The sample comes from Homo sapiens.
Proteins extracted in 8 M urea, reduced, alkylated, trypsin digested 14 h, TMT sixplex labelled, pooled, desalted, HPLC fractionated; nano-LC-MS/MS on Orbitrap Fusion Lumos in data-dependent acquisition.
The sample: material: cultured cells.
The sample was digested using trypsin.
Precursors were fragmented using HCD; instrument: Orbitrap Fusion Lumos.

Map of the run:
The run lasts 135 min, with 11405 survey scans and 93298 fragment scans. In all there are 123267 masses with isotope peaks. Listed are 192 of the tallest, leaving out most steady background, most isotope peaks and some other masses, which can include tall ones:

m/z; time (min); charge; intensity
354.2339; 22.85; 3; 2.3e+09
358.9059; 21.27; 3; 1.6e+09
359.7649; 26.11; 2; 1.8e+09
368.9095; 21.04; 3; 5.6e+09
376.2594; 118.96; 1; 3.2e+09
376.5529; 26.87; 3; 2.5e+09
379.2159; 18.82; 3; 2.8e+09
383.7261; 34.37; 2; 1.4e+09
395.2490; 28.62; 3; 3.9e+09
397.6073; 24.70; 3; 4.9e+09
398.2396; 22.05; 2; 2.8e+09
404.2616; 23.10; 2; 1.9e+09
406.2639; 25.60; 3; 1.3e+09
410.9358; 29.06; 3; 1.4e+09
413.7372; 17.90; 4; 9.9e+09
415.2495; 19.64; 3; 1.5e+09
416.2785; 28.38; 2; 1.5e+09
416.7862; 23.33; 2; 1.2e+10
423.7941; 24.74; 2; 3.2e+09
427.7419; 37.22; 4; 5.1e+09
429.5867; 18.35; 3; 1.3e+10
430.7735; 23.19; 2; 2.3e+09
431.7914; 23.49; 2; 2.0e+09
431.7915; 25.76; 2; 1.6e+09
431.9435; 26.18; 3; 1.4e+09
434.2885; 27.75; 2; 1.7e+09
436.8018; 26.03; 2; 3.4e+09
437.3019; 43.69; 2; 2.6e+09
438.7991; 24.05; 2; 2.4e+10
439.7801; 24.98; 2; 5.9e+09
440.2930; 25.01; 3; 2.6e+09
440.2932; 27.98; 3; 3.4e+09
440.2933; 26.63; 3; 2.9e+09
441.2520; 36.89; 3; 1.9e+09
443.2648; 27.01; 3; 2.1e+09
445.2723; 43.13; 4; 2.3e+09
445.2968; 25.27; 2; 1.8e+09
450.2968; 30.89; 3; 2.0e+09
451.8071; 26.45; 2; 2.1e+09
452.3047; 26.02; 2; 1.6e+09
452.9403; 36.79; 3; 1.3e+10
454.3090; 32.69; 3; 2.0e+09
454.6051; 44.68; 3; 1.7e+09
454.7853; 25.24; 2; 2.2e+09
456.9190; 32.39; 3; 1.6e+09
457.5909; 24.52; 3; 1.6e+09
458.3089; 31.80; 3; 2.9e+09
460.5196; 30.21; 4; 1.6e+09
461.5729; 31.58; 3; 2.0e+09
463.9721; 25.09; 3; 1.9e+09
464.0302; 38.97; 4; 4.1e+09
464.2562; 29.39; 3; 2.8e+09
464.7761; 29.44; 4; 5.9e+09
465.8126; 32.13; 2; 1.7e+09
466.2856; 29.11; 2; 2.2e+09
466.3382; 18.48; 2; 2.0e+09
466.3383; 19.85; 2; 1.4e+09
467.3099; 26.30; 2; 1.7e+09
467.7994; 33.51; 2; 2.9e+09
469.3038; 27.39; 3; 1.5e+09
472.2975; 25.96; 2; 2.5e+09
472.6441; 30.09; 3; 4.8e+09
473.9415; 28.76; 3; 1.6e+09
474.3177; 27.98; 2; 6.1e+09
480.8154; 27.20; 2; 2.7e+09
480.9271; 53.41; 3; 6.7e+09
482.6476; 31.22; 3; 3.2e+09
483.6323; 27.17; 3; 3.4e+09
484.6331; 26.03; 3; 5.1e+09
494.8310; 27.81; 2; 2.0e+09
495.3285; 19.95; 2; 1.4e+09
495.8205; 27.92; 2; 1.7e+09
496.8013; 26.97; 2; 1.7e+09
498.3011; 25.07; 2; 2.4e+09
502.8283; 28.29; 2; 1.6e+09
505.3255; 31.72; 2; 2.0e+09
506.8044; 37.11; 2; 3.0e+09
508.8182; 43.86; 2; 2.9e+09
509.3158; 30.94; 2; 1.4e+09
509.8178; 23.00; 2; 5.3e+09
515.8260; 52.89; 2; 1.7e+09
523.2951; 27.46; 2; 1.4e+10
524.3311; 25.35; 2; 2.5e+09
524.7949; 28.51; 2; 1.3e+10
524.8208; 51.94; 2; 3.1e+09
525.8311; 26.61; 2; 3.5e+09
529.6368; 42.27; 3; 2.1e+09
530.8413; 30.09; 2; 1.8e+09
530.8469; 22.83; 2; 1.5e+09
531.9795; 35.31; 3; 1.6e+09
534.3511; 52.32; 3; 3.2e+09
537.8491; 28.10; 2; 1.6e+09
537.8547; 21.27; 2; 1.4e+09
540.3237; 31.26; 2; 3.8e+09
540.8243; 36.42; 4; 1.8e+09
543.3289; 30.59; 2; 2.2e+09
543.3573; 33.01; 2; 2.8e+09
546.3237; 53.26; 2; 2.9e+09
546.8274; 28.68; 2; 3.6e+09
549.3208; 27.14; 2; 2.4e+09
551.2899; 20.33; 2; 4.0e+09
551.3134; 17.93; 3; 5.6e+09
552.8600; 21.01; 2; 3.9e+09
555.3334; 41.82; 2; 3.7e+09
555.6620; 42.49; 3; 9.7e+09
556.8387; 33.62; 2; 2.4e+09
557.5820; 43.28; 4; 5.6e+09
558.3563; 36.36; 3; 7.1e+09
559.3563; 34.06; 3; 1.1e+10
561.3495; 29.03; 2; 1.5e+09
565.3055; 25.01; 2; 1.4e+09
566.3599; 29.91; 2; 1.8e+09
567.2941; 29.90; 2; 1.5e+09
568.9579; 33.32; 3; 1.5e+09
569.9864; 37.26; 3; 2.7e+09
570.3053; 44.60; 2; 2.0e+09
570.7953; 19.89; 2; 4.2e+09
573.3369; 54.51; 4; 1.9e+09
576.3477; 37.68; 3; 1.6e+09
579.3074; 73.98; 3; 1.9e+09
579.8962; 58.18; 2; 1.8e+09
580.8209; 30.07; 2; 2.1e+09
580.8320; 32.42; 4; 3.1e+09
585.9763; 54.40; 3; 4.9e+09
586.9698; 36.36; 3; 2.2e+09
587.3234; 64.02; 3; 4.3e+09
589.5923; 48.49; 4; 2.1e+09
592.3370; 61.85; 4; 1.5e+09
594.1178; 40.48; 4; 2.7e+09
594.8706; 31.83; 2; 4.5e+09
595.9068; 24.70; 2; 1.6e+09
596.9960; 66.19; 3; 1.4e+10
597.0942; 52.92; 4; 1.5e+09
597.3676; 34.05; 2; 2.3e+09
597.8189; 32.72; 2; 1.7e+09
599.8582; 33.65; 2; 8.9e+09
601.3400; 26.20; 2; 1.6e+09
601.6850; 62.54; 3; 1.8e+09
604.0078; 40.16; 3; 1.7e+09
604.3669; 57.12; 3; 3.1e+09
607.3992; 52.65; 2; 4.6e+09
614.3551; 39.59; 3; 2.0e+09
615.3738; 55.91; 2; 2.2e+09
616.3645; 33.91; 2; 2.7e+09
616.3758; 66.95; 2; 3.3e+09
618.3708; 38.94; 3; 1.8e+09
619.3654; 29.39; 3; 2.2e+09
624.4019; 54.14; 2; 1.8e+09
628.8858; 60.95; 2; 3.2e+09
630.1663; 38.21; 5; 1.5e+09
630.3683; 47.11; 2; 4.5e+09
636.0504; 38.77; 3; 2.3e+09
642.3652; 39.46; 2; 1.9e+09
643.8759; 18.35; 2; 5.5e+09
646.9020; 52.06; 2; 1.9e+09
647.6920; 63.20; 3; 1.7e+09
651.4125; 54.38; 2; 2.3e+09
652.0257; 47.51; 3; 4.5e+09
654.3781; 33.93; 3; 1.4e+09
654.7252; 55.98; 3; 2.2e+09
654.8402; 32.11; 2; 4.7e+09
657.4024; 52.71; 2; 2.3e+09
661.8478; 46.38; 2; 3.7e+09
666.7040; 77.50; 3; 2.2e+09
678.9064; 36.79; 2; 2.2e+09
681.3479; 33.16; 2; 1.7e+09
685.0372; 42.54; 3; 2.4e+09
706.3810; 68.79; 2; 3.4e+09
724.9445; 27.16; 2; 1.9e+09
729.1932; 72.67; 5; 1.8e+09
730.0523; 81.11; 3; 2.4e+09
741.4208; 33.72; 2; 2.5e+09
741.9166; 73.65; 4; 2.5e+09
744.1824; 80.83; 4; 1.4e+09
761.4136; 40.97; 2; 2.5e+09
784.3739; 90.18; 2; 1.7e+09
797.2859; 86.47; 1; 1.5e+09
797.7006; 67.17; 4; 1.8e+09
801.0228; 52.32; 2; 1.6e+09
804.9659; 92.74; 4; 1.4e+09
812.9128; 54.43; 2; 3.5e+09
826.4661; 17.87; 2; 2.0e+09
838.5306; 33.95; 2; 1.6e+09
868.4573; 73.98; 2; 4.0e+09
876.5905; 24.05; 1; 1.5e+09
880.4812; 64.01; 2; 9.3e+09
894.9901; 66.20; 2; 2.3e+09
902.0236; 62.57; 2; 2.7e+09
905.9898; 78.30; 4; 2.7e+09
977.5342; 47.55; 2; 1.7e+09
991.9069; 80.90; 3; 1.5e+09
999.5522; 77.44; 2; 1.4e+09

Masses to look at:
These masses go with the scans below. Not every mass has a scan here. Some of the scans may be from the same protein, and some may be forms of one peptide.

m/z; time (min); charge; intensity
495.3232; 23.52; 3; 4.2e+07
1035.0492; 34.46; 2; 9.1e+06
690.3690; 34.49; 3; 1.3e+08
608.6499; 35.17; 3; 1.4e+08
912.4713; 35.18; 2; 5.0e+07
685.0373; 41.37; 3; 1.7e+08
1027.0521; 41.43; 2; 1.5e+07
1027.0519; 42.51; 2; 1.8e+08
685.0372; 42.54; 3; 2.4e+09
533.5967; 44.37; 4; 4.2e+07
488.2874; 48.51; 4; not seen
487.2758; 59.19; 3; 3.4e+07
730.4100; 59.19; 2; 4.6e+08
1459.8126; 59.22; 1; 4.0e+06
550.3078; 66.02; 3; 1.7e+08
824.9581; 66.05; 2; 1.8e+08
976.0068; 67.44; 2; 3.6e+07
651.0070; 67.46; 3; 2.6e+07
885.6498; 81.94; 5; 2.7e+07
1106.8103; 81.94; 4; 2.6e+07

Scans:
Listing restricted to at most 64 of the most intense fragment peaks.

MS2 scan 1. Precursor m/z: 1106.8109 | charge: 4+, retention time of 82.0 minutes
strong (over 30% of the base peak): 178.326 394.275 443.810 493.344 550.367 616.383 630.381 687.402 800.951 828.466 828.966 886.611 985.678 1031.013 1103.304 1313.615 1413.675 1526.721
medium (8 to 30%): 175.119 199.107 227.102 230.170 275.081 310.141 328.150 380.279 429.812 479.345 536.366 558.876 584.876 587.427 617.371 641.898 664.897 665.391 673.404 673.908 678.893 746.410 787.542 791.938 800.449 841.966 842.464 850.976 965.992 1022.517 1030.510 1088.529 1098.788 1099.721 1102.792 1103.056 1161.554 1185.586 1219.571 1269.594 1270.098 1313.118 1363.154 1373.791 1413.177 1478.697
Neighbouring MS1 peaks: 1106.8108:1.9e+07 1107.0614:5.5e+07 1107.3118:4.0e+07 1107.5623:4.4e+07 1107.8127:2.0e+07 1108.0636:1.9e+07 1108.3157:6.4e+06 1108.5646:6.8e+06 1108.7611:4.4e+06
Proposed peptide: (tmt)-K(tmt)TVVVNC(cam)NPETVSTDFDEC(cam)DK(tmt)LYFEELSLER (prob. 0.99)
Ions assigned:
- y1, 175.12
- internal-PE-CO, 199.11
- internal-PE, 227.10
- intact tag, 230.17
- internal-NC(cam), 275.08
- internal-PET-H2O, 310.14
- internal-PET, 328.15
- b3++, 394.28
- b4++, 443.81
- b5++, 493.34
- b6++, 550.37
- b1, 587.43
- y5, 617.37
- b7++, 630.38
- b8-NH3++, 678.89
- b8++, 687.40
- y6, 746.41
- b3, 787.54
- b10-NH3++, 791.94
- b10++, 800.45
- b10++ M+1, 800.95
- y11++, 828.47
- y11++ M+1, 828.97
- b11-H2O++, 841.97
- b11-NH3++, 842.46
- b11++, 850.98
- b4, 886.61
- y13++, 965.99
- b5, 985.68
- y8, 1022.52
- y14++, 1030.51
- y14++ M+1, 1031.01
- b6, 1099.72
- y16++, 1161.55
- y9, 1185.59
- y18++, 1269.59
- y18++ M+1, 1270.10
- y19++, 1313.12
- y19++ M+1, 1313.62
- b8, 1373.79
- y21++, 1413.18
- y21++ M+1, 1413.68

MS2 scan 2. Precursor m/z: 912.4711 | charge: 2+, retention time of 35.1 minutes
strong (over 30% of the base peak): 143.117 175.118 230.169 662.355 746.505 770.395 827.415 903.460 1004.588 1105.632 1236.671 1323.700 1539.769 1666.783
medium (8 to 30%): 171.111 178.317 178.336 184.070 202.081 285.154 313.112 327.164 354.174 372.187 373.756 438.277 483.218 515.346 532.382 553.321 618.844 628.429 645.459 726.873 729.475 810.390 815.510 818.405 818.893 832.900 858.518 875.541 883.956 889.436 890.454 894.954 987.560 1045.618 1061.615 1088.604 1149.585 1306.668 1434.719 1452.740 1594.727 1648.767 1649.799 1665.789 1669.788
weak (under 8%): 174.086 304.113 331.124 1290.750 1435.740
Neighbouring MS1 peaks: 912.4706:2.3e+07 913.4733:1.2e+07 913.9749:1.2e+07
Proposed peptide: GLNSESMTEETLK(tmt)R (prob. 0.99)
Ions assigned:
- a2, 143.12
- b2, 171.11
- internal-NS-CO, 174.09
- y1, 175.12
- internal-NS-H2O, 184.07
- internal-NS, 202.08
- intact tag, 230.17
- b3, 285.15
- internal-SES, 304.11
- internal-NSE-H2O, 313.11
- internal-NSE, 331.12
- b4-H2O, 354.17
- b4, 372.19
- b5-H2O, 483.22
- y2-NH3, 515.35
- y2, 532.38
- y7++, 553.32
- y8++, 618.84
- y3-NH3, 628.43
- y3, 645.46
- y9++, 662.36
- y10++, 726.87
- y4-NH3, 729.48
- y4, 746.51
- y11++, 770.40
- y12-H2O++, 818.41
- y12-NH3++, 818.89
- y12++, 827.42
- y5-NH3, 858.52
- y5, 875.54
- y13++, 883.96
- p-H2O++, 903.46
- y6-NH3, 987.56
- y6, 1004.59
- y7-NH3, 1088.60
- y7, 1105.63
- y8, 1236.67
- y9-NH3, 1306.67
- y9, 1323.70
- y10-H2O, 1434.72
- y10-NH3, 1435.74
- y10, 1452.74
- y11, 1539.77
- b13, 1649.80

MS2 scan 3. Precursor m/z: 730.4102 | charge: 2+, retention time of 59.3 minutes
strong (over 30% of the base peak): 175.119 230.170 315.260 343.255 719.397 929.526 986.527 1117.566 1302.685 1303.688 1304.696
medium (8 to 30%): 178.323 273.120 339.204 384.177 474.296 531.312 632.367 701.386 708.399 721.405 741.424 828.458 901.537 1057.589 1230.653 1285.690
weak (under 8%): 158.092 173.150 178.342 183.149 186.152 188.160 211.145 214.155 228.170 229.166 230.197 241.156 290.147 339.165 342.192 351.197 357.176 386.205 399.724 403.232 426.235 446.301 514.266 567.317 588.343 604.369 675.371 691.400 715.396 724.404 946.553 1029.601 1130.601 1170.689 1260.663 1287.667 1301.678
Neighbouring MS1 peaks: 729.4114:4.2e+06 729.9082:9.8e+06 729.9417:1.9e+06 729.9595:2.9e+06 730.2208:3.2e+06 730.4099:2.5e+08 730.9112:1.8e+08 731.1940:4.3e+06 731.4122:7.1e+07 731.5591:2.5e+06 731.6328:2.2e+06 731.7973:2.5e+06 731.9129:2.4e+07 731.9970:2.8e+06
Proposed peptide: (tmt)-IMGTSPLQIDR (prob. 0.99)
Ions assigned:
- y1-NH3, 158.09
- y1, 175.12
- internal-PL-CO, 183.15
- internal-PL, 211.15
- intact tag, 230.17
- y2-NH3, 273.12
- y2, 290.15
- a1, 315.26
- internal-PLQ, 339.20
- b1, 343.26
- internal-QID, 357.18
- y3-NH3, 386.21
- y3, 403.23
- internal-SPLQ, 426.24
- a2, 446.30
- b2, 474.30
- y4-NH3, 514.27
- b3, 531.31
- internal-PLQID, 567.32
- a4, 604.37
- b4, 632.37
- a5, 691.40
- b5-H2O, 701.39
- b5, 719.40
- p-H2O++, 721.41
- y6-NH3, 724.40
- y6, 741.42
- y7, 828.46
- a7, 901.54
- b7, 929.53
- y9, 986.53
- a8, 1029.60
- b8, 1057.59
- y10, 1117.57
- b9, 1170.69
- b10, 1285.69

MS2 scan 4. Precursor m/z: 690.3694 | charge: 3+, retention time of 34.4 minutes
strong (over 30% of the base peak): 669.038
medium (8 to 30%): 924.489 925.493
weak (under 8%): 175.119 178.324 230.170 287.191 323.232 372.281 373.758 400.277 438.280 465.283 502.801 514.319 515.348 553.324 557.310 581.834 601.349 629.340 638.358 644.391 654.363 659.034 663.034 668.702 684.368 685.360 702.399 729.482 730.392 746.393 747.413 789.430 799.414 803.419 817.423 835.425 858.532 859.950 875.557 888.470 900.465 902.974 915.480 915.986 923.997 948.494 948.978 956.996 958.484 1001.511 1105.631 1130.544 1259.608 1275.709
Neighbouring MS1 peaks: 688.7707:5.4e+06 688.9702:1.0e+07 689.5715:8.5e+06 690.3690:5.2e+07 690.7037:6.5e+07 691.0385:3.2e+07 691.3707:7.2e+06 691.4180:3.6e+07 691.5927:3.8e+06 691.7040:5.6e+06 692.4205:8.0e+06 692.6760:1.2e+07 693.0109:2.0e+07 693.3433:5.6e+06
Compared with scan 2, this peptide measures about 245.16 Da heavier. The peaks in common include scan 2's y1, y5, y7 and y7++.
Proposed peptide: (tmt)-GLNSESM(ox)TEETLK(tmt)R (prob. 0.99)
Ions assigned:
- y1, 175.12
- intact tag, 230.17
- b1, 287.19
- y3++, 323.23
- a2, 372.28
- y4++, 373.76
- b2, 400.28
- y5++, 438.28
- y6++, 502.80
- b3, 514.32
- y2-NH3, 515.35
- y7++, 553.32
- b4, 601.35
- p-CH4SO+++, 669.04
- p-H2O+++, 684.37
- a5, 702.40
- y4-NH3, 729.48
- b5, 730.39
- a6, 789.43
- b6-H2O, 799.41
- y12-CH4SO++, 803.42
- b6, 817.42
- y12++, 835.43
- y5-NH3, 858.53
- y5, 875.56
- b7-CH4SO, 900.47
- b8-CH4SO, 1001.51
- y7, 1105.63
- b9-CH4SO, 1130.54
- y9-CH4SO, 1275.71

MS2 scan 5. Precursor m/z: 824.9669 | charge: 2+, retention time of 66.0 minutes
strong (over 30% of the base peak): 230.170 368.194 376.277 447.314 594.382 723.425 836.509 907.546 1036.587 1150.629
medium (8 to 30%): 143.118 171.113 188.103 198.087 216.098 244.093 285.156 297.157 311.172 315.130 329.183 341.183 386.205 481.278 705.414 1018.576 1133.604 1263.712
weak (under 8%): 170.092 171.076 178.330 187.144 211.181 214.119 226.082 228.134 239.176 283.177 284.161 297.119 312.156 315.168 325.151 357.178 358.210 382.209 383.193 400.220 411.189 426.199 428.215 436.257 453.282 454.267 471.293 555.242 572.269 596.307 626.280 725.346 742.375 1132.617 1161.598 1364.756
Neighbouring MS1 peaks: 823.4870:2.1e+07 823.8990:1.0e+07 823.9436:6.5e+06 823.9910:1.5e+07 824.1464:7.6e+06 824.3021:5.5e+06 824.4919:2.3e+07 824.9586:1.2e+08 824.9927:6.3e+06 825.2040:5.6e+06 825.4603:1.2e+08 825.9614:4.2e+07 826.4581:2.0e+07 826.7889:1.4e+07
Proposed peptide: AVNTLNEALEFAK(tmt) (prob. 0.90)
Ions assigned:
- a2, 143.12
- b2, 171.11
- internal-NT-CO, 188.10
- internal-NT-H2O, 198.09
- internal-VN, 214.12
- internal-NT, 216.10
- internal-NE-H2O, 226.08
- internal-LN, 228.13
- intact tag, 230.17
- internal-NE, 244.09
- b3, 285.16
- internal-NEA-H2O, 297.12
- internal-VNT-H2O, 297.16
- internal-NTL-H2O, 311.17
- internal-NEA, 315.13
- internal-VNT, 315.17
- internal-NTL, 329.18
- internal-LNE, 357.18
- a4, 358.21
- b4-H2O, 368.19
- y1, 376.28
- b4, 386.21
- internal-LNEA, 428.22
- y2, 447.31
- b5-H2O, 481.28
- y3, 594.38
- b6-NH3, 596.31
- y4-H2O, 705.41
- y4, 723.43
- b7-NH3, 725.35
- b7, 742.38
- y5, 836.51
- y6, 907.55
- y7-H2O, 1018.58
- y7, 1036.59
- y8-H2O, 1132.62
- y8-NH3, 1133.60
- y8, 1150.63
- y9, 1263.71
- y10, 1364.76

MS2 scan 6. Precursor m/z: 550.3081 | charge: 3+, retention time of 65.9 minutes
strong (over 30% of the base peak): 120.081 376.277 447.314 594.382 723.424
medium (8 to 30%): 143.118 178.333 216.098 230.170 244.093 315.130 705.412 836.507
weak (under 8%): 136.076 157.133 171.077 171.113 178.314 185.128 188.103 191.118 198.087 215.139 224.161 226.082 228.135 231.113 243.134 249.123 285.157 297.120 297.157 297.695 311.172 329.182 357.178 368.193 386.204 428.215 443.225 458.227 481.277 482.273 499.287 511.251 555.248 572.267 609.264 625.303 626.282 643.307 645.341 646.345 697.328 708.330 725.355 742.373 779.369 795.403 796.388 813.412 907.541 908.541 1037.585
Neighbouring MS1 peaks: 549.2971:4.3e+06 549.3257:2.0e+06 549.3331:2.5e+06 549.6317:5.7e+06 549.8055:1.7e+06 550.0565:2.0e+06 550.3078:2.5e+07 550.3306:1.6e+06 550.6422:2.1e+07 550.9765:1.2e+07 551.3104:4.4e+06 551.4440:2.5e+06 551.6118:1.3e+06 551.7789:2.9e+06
The same neutral mass as scan 5, at another charge and at about the same time. The peaks in common include that scan's b4, b7, y1, y2, y3, y4, y5 and y6.
Proposed peptide: AVNTLNEALEFAK(tmt) (prob. 0.99)
Ions assigned:
- F immonium, 120.08
- a2, 143.12
- internal-AL-CO, 157.13
- b2, 171.11
- internal-AL, 185.13
- internal-NT-CO, 188.10
- internal-NT-H2O, 198.09
- internal-TL, 215.14
- internal-NT, 216.10
- y2++, 224.16
- internal-NE-H2O, 226.08
- internal-LN, 228.14
- intact tag, 230.17
- internal-LE, 243.13
- internal-NE, 244.09
- b3, 285.16
- internal-NEA-H2O, 297.12
- y3++, 297.70
- internal-NTL-H2O, 311.17
- internal-NEA, 315.13
- internal-NTL, 329.18
- internal-LNE, 357.18
- b4-H2O, 368.19
- y1, 376.28
- b4, 386.20
- internal-LNEA, 428.22
- internal-NTLN, 443.23
- y2, 447.31
- internal-TLNE, 458.23
- b5-H2O, 481.28
- b5, 499.29
- y3, 594.38
- y4-H2O, 705.41
- y4, 723.42
- b7-NH3, 725.36
- b7, 742.37
- b8-H2O, 795.40
- b8-NH3, 796.39
- b8, 813.41
- y5, 836.51
- y6, 907.54
- y6 M+1, 908.54

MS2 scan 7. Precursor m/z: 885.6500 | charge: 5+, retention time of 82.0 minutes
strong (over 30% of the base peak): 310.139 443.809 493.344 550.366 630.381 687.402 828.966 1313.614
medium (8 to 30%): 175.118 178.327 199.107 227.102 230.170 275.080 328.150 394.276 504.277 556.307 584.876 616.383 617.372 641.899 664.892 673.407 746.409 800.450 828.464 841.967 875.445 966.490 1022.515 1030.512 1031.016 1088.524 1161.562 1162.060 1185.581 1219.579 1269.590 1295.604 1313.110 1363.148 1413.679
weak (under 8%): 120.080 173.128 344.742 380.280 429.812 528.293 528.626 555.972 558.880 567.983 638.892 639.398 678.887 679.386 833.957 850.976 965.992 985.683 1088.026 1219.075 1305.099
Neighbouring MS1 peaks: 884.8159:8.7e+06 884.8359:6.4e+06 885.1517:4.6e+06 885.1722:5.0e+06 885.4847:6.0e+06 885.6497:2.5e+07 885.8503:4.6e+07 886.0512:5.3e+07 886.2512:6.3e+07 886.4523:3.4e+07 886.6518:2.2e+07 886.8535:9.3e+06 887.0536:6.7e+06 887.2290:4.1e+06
Same neutral mass as scan 1, at another charge and at about the same time. Shared peaks include scan 1's y8, y9, y11++, y13++, y14++, y16++, y18++ and y19++.
Proposed peptide: (tmt)-K(tmt)TVVVNC(cam)NPETVSTDFDEC(cam)DK(tmt)LYFEELSLER (prob. 0.99)
Ions assigned:
- F immonium, 120.08
- y1, 175.12
- internal-PE-CO, 199.11
- internal-PE, 227.10
- intact tag, 230.17
- internal-NC(cam), 275.08
- internal-PET-H2O, 310.14
- internal-PET, 328.15
- b2++, 344.74
- b3++, 394.28
- b4++, 443.81
- b5++, 493.34
- y4, 504.28
- b6++, 550.37
- b7++, 630.38
- b8-NH3++, 678.89
- b8-NH3++ M+1, 679.39
- b8++, 687.40
- y6, 746.41
- b10++, 800.45
- y11++, 828.46
- y11++ M+1, 828.97
- b11-H2O++, 841.97
- b11++, 850.98
- y7, 875.45
- y13++, 965.99
- y13++ M+1, 966.49
- b5, 985.68
- y8, 1022.52
- y14++, 1030.51
- y14++ M+1, 1031.02
- y15++, 1088.03
- y15++ M+1, 1088.52
- y16++, 1161.56
- y16++ M+1, 1162.06
- y9, 1185.58
- y17++, 1219.08
- y17++ M+1, 1219.58
- y18++, 1269.59
- y19++, 1313.11
- y19++ M+1, 1313.61

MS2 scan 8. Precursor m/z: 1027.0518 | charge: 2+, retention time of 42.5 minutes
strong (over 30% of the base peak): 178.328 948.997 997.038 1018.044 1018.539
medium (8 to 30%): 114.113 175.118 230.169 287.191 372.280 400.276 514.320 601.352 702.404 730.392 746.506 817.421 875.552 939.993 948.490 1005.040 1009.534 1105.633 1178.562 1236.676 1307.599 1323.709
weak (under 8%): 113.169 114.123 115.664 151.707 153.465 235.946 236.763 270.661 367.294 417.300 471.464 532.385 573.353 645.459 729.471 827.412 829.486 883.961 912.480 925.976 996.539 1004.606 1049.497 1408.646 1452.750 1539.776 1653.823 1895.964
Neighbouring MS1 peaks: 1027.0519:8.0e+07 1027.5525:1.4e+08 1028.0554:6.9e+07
Relative to scan 2, the neutral mass is about 229.16 Da heavier. The peaks in common include that scan's y6, y7, y8, y9, y10, y11, y12++ and y13++. Shifted by that mass: scan 2's b2 to 400.28, b3 to 514.32, b4 to 601.35.
Proposed peptide: (tmt)-GLNSESMTEETLK(tmt)R (prob. 0.99)
Ions assigned:
- y1, 175.12
- intact tag, 230.17
- b1, 287.19
- a2, 372.28
- b2, 400.28
- b3, 514.32
- y2, 532.39
- a4, 573.35
- b4, 601.35
- y3, 645.46
- y4-NH3, 729.47
- b5, 730.39
- y4, 746.51
- b6, 817.42
- y12++, 827.41
- y5, 875.55
- y13++, 883.96
- b13++, 939.99
- y6, 1004.61
- p-H2O++, 1018.04
- p-NH3++, 1018.54
- b8, 1049.50
- y7, 1105.63
- b9, 1178.56
- y8, 1236.68
- b10, 1307.60
- y9, 1323.71
- b11, 1408.65
- y10, 1452.75
- y11, 1539.78
- y12, 1653.82

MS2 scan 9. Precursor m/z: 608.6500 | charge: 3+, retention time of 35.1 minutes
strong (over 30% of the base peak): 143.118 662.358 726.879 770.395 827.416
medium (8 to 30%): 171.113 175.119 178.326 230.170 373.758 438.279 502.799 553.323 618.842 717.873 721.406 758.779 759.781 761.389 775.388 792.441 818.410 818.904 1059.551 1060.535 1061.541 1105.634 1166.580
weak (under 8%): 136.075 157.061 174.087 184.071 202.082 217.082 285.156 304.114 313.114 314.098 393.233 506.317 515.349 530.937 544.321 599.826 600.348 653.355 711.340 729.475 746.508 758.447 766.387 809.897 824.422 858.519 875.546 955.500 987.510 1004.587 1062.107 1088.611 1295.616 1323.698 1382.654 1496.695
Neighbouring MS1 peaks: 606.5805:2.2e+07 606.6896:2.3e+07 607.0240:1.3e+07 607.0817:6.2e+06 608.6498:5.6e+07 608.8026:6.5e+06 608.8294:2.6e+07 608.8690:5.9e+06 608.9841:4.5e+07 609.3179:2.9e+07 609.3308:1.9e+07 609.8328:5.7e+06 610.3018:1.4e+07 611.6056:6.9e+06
Same neutral mass as scan 2, at another charge and at about the same time. The peaks in common include that scan's y7, y7++, y8++, y9, y9++, y10++, y11++ and y12++.
Proposed peptide: GLNSESMTEETLK(tmt)R (prob. 0.99)
Ions assigned:
- a2, 143.12
- b2, 171.11
- internal-NS-CO, 174.09
- y1, 175.12
- internal-NS-H2O, 184.07
- internal-NS, 202.08
- internal-SE, 217.08
- intact tag, 230.17
- b3, 285.16
- internal-SES, 304.11
- y4++, 373.76
- y5++, 438.28
- y6++, 502.80
- y2-NH3, 515.35
- y7-H2O++, 544.32
- y7++, 553.32
- y8++, 618.84
- y9-H2O++, 653.36
- y9++, 662.36
- y10-H2O++, 717.87
- y10++, 726.88
- y4-NH3, 729.48
- y4, 746.51
- y11-H2O++, 761.39
- y11++, 770.40
- y12-H2O++, 818.41
- y12-NH3++, 818.90
- y12++, 827.42
- y5-NH3, 858.52
- y5, 875.55
- y6, 1004.59
- y7-NH3, 1088.61
- y7, 1105.63
- y9, 1323.70

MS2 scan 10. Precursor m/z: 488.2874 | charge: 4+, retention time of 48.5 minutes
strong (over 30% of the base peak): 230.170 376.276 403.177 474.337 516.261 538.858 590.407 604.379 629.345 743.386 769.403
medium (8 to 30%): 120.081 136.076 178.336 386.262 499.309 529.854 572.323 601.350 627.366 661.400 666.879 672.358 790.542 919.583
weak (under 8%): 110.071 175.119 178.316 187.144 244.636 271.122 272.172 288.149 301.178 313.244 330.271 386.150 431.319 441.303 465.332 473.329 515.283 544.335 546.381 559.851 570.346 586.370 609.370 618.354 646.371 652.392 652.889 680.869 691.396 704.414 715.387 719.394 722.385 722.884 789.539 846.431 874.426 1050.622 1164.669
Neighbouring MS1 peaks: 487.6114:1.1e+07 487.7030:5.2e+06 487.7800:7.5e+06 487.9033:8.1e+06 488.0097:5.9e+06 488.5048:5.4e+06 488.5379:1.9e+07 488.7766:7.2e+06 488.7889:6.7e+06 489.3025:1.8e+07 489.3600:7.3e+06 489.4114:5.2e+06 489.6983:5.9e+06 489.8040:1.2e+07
Proposed peptide: MRDILNMEK(tmt)TLK(tmt) (prob. 0.99)
Ions assigned:
- intact tag, 230.17
- b2-NH3, 271.12
- b2, 288.15
- y1, 376.28
- b3-NH3, 386.15
- b3, 403.18
- y4-H2O++, 465.33
- y4++, 474.34
- b4, 516.26
- y5-H2O++, 529.85
- y5++, 538.86
- y3, 590.41
- a5, 601.35
- y6++, 604.38
- b5, 629.35
- y7-H2O++, 652.39
- y7-NH3++, 652.89
- y7++, 661.40
- b9-NH3++, 672.36
- b9++, 680.87
- internal-MEK(tmt)T, 719.39
- b10-H2O++, 722.39
- b10-NH3++, 722.88
- b6, 743.39
- a7, 846.43
- b7, 874.43

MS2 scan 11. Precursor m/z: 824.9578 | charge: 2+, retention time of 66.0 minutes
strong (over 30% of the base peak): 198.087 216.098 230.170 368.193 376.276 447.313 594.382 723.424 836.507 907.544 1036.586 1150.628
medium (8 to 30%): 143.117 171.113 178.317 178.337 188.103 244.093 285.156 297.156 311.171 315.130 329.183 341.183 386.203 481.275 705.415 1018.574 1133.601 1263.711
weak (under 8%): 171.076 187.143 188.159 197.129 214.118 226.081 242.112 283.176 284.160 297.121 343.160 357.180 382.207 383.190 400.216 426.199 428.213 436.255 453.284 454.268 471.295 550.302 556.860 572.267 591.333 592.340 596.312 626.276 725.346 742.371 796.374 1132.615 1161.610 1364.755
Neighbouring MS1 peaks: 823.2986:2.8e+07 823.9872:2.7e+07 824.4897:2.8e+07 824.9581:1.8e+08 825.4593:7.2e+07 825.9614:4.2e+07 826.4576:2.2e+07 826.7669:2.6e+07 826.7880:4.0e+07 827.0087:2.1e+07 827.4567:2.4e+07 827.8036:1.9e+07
Same neutral mass as scan 6, in a different charge state and at about the same time. Shared peaks include scan 6's b4, b7, y1, y2, y3, y4, y5 and y6.
Proposed peptide: AVNTLNEALEFAK(tmt) (prob. 0.99)
Ions assigned:
- a2, 143.12
- b2, 171.11
- internal-NT-CO, 188.10
- internal-NT-H2O, 198.09
- internal-VN, 214.12
- internal-NT, 216.10
- internal-NE-H2O, 226.08
- intact tag, 230.17
- internal-NE, 244.09
- b3, 285.16
- internal-NEA-H2O, 297.12
- internal-NTL-H2O, 311.17
- internal-NEA, 315.13
- internal-NTL, 329.18
- b4-H2O, 368.19
- y1, 376.28
- b4, 386.20
- internal-LNEA, 428.21
- y2, 447.31
- b5-H2O, 481.28
- y3, 594.38
- y4-H2O, 705.42
- y4, 723.42
- b7-NH3, 725.35
- b7, 742.37
- y5, 836.51
- y6, 907.54
- y7-H2O, 1018.57
- y7, 1036.59
- y8-H2O, 1132.62
- y8-NH3, 1133.60
- y8, 1150.63
- y9, 1263.71
- y10, 1364.76

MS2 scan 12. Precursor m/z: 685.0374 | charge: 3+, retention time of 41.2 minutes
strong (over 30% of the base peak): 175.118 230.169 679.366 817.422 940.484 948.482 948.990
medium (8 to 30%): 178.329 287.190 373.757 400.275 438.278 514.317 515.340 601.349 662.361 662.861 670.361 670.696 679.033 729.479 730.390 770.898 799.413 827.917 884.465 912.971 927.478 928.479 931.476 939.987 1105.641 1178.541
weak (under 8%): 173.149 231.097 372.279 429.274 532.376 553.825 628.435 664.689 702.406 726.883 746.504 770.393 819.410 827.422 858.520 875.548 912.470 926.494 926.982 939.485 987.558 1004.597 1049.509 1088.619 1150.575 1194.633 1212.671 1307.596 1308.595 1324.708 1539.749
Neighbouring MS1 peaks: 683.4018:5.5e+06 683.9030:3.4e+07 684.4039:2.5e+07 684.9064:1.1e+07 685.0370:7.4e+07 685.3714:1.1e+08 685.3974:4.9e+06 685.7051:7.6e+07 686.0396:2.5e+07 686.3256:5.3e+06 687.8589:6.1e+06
Same neutral mass as scan 8, in a different charge state. The peaks in common include that scan's b13++, y1, y2, y4, y5, y6, y7 and y12++.
Proposed peptide: (tmt)-GLNSESMTEETLK(tmt)R (prob. 0.99)
Ions assigned:
- y1, 175.12
- intact tag, 230.17
- internal-TE, 231.10
- b1, 287.19
- a2, 372.28
- y4++, 373.76
- b2, 400.28
- y5-H2O++, 429.27
- y5++, 438.28
- b3, 514.32
- y2, 532.38
- b4, 601.35
- y3-NH3, 628.44
- y9++, 662.36
- y9++ M+1, 662.86
- p-H2O+++, 679.03
- p-NH3+++, 679.37
- y10++, 726.88
- y4-NH3, 729.48
- b5, 730.39
- y4, 746.50
- y11++, 770.39
- y11++ M+1, 770.90
- b6-H2O, 799.41
- b6, 817.42
- y12++, 827.42
- y5-NH3, 858.52
- y5, 875.55
- b13-NH3++, 931.48
- b13++, 939.99
- b13++ M+1, 940.48
- y6-NH3, 987.56
- y6, 1004.60
- b8, 1049.51
- y7-NH3, 1088.62
- y7, 1105.64
- b9, 1178.54
- b10, 1307.60
- b10 M+1, 1308.60

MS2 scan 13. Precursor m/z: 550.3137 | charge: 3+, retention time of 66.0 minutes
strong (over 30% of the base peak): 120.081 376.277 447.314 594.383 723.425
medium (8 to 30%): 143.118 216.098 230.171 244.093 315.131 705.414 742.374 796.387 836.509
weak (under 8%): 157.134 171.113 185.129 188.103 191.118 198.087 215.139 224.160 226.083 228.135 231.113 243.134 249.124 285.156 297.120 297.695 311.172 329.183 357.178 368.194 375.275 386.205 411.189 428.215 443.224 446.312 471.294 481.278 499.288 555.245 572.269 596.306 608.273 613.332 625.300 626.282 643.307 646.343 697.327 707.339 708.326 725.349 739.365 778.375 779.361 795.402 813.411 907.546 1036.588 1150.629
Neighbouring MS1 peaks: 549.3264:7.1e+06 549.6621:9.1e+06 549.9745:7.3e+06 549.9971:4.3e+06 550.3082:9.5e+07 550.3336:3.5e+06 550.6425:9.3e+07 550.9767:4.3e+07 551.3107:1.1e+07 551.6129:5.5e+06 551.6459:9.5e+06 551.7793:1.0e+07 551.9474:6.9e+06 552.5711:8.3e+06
The same neutral mass as scan 5, in a different charge state and at about the same time. Shared peaks include that scan's y1, y2, y3, y4, y5, y6, y7 and y8.
Proposed peptide: AVNTLNEALEFAK(tmt) (prob. 0.90)
Ions assigned:
- F immonium, 120.08
- a2, 143.12
- internal-AL-CO, 157.13
- b2, 171.11
- internal-AL, 185.13
- internal-NT-CO, 188.10
- internal-NT-H2O, 198.09
- internal-TL, 215.14
- internal-NT, 216.10
- y2++, 224.16
- internal-NE-H2O, 226.08
- internal-LN, 228.14
- intact tag, 230.17
- internal-LE, 243.13
- internal-NE, 244.09
- b3, 285.16
- internal-NEA-H2O, 297.12
- y3++, 297.70
- internal-NTL-H2O, 311.17
- internal-NEA, 315.13
- internal-NTL, 329.18
- internal-LNE, 357.18
- b4-H2O, 368.19
- y1, 376.28
- b4, 386.21
- internal-LNEA, 428.22
- internal-NTLN, 443.22
- y2, 447.31
- a5, 471.29
- b5-H2O, 481.28
- b5, 499.29
- y3, 594.38
- b6-NH3, 596.31
- b6, 613.33
- y4-H2O, 705.41
- y4, 723.43
- b7-NH3, 725.35
- b7, 742.37
- b8-H2O, 795.40
- b8-NH3, 796.39
- b8, 813.41
- y5, 836.51
- y6, 907.55
- y7, 1036.59
- y8, 1150.63

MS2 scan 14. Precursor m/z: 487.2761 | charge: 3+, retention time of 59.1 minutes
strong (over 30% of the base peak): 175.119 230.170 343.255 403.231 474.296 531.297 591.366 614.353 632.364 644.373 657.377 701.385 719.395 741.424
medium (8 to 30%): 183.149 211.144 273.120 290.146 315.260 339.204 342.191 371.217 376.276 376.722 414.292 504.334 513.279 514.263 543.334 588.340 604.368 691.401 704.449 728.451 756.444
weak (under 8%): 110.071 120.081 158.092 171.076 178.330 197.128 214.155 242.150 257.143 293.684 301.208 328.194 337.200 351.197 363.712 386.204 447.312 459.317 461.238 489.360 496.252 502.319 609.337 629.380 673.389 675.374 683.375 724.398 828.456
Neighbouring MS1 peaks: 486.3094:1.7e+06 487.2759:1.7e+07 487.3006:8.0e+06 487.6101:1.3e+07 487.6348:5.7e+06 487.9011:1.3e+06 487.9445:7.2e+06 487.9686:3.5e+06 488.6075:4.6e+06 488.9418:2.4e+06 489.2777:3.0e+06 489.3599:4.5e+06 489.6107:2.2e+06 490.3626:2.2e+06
Same neutral mass as scan 3, in a different charge state and at about the same time. Shared peaks include that scan's b2, b4, b5, y1, y2, y3, y6 and y7.
Proposed peptide: (tmt)-IMGTSPLQIDR (prob. 0.99)
Ions assigned:
- y1-NH3, 158.09
- y1, 175.12
- internal-PL-CO, 183.15
- internal-PL, 211.14
- internal-LQ-CO, 214.16
- intact tag, 230.17
- internal-LQ, 242.15
- y4-H2O++, 257.14
- y2-NH3, 273.12
- y2, 290.15
- a1, 315.26
- internal-PLQ, 339.20
- b1, 343.26
- y6++, 371.22
- y3-NH3, 386.20
- y3, 403.23
- b2, 474.30
- y4-H2O, 513.28
- y4-NH3, 514.26
- a4, 604.37
- b4-H2O, 614.35
- b4, 632.36
- y5, 644.37
- a5, 691.40
- b5-H2O, 701.39
- b5, 719.40
- y6-NH3, 724.40
- y6, 741.42
- y7, 828.46

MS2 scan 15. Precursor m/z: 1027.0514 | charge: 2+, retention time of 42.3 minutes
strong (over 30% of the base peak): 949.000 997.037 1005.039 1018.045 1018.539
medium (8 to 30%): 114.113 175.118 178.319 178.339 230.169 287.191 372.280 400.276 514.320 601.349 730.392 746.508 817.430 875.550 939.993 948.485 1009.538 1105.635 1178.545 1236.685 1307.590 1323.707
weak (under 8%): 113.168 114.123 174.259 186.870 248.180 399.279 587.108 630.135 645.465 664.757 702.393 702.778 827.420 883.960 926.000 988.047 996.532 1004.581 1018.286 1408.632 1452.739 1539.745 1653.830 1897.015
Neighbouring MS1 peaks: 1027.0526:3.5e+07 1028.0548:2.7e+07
Same precursor as scan 8 and at about the same time. Recurring here: that scan's y5, y7, y8, y9, y10, y12, y12++ and y13++.
Proposed peptide: (tmt)-GLNSESMTEETLK(tmt)R (prob. 0.99)
Ions assigned:
- y1, 175.12
- intact tag, 230.17
- b1, 287.19
- a2, 372.28
- b2, 400.28
- b3, 514.32
- b4, 601.35
- y3, 645.47
- a5, 702.39
- b5, 730.39
- y4, 746.51
- b6, 817.43
- y12++, 827.42
- y5, 875.55
- y13++, 883.96
- b13++, 939.99
- y6, 1004.58
- p-H2O++, 1018.05
- p-NH3++, 1018.54
- y7, 1105.64
- b9, 1178.55
- y8, 1236.69
- b10, 1307.59
- y9, 1323.71
- b11, 1408.63
- y10, 1452.74
- y12, 1653.83

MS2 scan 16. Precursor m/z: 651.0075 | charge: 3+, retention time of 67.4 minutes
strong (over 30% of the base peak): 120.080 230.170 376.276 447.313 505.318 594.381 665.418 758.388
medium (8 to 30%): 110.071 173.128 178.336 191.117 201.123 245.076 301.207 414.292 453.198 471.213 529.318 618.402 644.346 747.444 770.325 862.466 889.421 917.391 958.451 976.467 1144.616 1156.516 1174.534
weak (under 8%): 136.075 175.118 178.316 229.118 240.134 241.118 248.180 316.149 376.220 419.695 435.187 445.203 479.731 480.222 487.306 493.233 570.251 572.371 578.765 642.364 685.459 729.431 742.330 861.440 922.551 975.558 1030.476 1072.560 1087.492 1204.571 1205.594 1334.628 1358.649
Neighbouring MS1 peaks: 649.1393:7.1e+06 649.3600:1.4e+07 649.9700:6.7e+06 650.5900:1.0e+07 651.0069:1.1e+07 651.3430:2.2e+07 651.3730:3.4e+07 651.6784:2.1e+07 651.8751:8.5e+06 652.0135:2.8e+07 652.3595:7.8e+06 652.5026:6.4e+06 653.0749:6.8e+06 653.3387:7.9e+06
Proposed peptide: (tmt)-AIDDNMSLDEIEK(tmt) (prob. 0.99)
Ions assigned:
- internal-SL-CO, 173.13
- internal-SL, 201.12
- internal-ID, 229.12
- intact tag, 230.17
- internal-DE, 245.08
- b1, 301.21
- internal-SLD, 316.15
- y1, 376.28
- b2, 414.29
- y2-H2O, 487.31
- y2, 505.32
- b3, 529.32
- y3, 618.40
- b4, 644.35
- y4-H2O, 729.43
- y4, 747.44
- b5, 758.39
- y5, 862.47
- b6, 889.42
- b7-H2O, 958.45
- y6, 975.56
- b7, 976.47
- b9, 1204.57

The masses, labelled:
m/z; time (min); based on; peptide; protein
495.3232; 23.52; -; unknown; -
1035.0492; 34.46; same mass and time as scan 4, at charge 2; (tmt)-GLNSESM(ox)TEETLK(tmt)R; CPS1
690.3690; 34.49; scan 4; (tmt)-GLNSESM(ox)TEETLK(tmt)R; CPS1
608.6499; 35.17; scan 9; GLNSESMTEETLK(tmt)R; CPS1
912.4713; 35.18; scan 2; GLNSESMTEETLK(tmt)R; CPS1
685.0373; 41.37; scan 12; (tmt)-GLNSESMTEETLK(tmt)R; CPS1
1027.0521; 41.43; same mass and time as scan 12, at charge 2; (tmt)-GLNSESMTEETLK(tmt)R; CPS1
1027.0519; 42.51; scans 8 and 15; (tmt)-GLNSESMTEETLK(tmt)R; CPS1
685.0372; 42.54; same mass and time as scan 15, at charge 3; (tmt)-GLNSESMTEETLK(tmt)R; CPS1
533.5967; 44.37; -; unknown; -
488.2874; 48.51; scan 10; MRDILNMEK(tmt)TLK(tmt); CPS1
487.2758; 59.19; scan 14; (tmt)-IMGTSPLQIDR; CPS1
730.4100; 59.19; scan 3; (tmt)-IMGTSPLQIDR; CPS1
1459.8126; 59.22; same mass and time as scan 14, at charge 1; (tmt)-IMGTSPLQIDR; CPS1
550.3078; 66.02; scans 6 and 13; AVNTLNEALEFAK(tmt); CPS1
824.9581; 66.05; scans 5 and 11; AVNTLNEALEFAK(tmt); CPS1
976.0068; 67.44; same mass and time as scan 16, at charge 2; (tmt)-AIDDNMSLDEIEK(tmt); CPS1
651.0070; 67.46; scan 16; (tmt)-AIDDNMSLDEIEK(tmt); CPS1
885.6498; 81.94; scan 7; (tmt)-K(tmt)TVVVNC(cam)NPETVSTDFDEC(cam)DK(tmt)LYFEELSLER; CPS1
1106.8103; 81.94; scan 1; (tmt)-K(tmt)TVVVNC(cam)NPETVSTDFDEC(cam)DK(tmt)LYFEELSLER; CPS1

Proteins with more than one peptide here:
- Scans 1, 2, 3, 4, 5, 6, 7, 8, 9, 10, 11, 12, 13, 14, 15 and 16: 6 peptides of Carbamoyl-phosphate synthase [ammonia], mitochondrial (CPS1, P31327). These scans cover residues 857-869, 881-906, 1009-1039, 1075-1085 and 1108-1120 of its 1500 residues.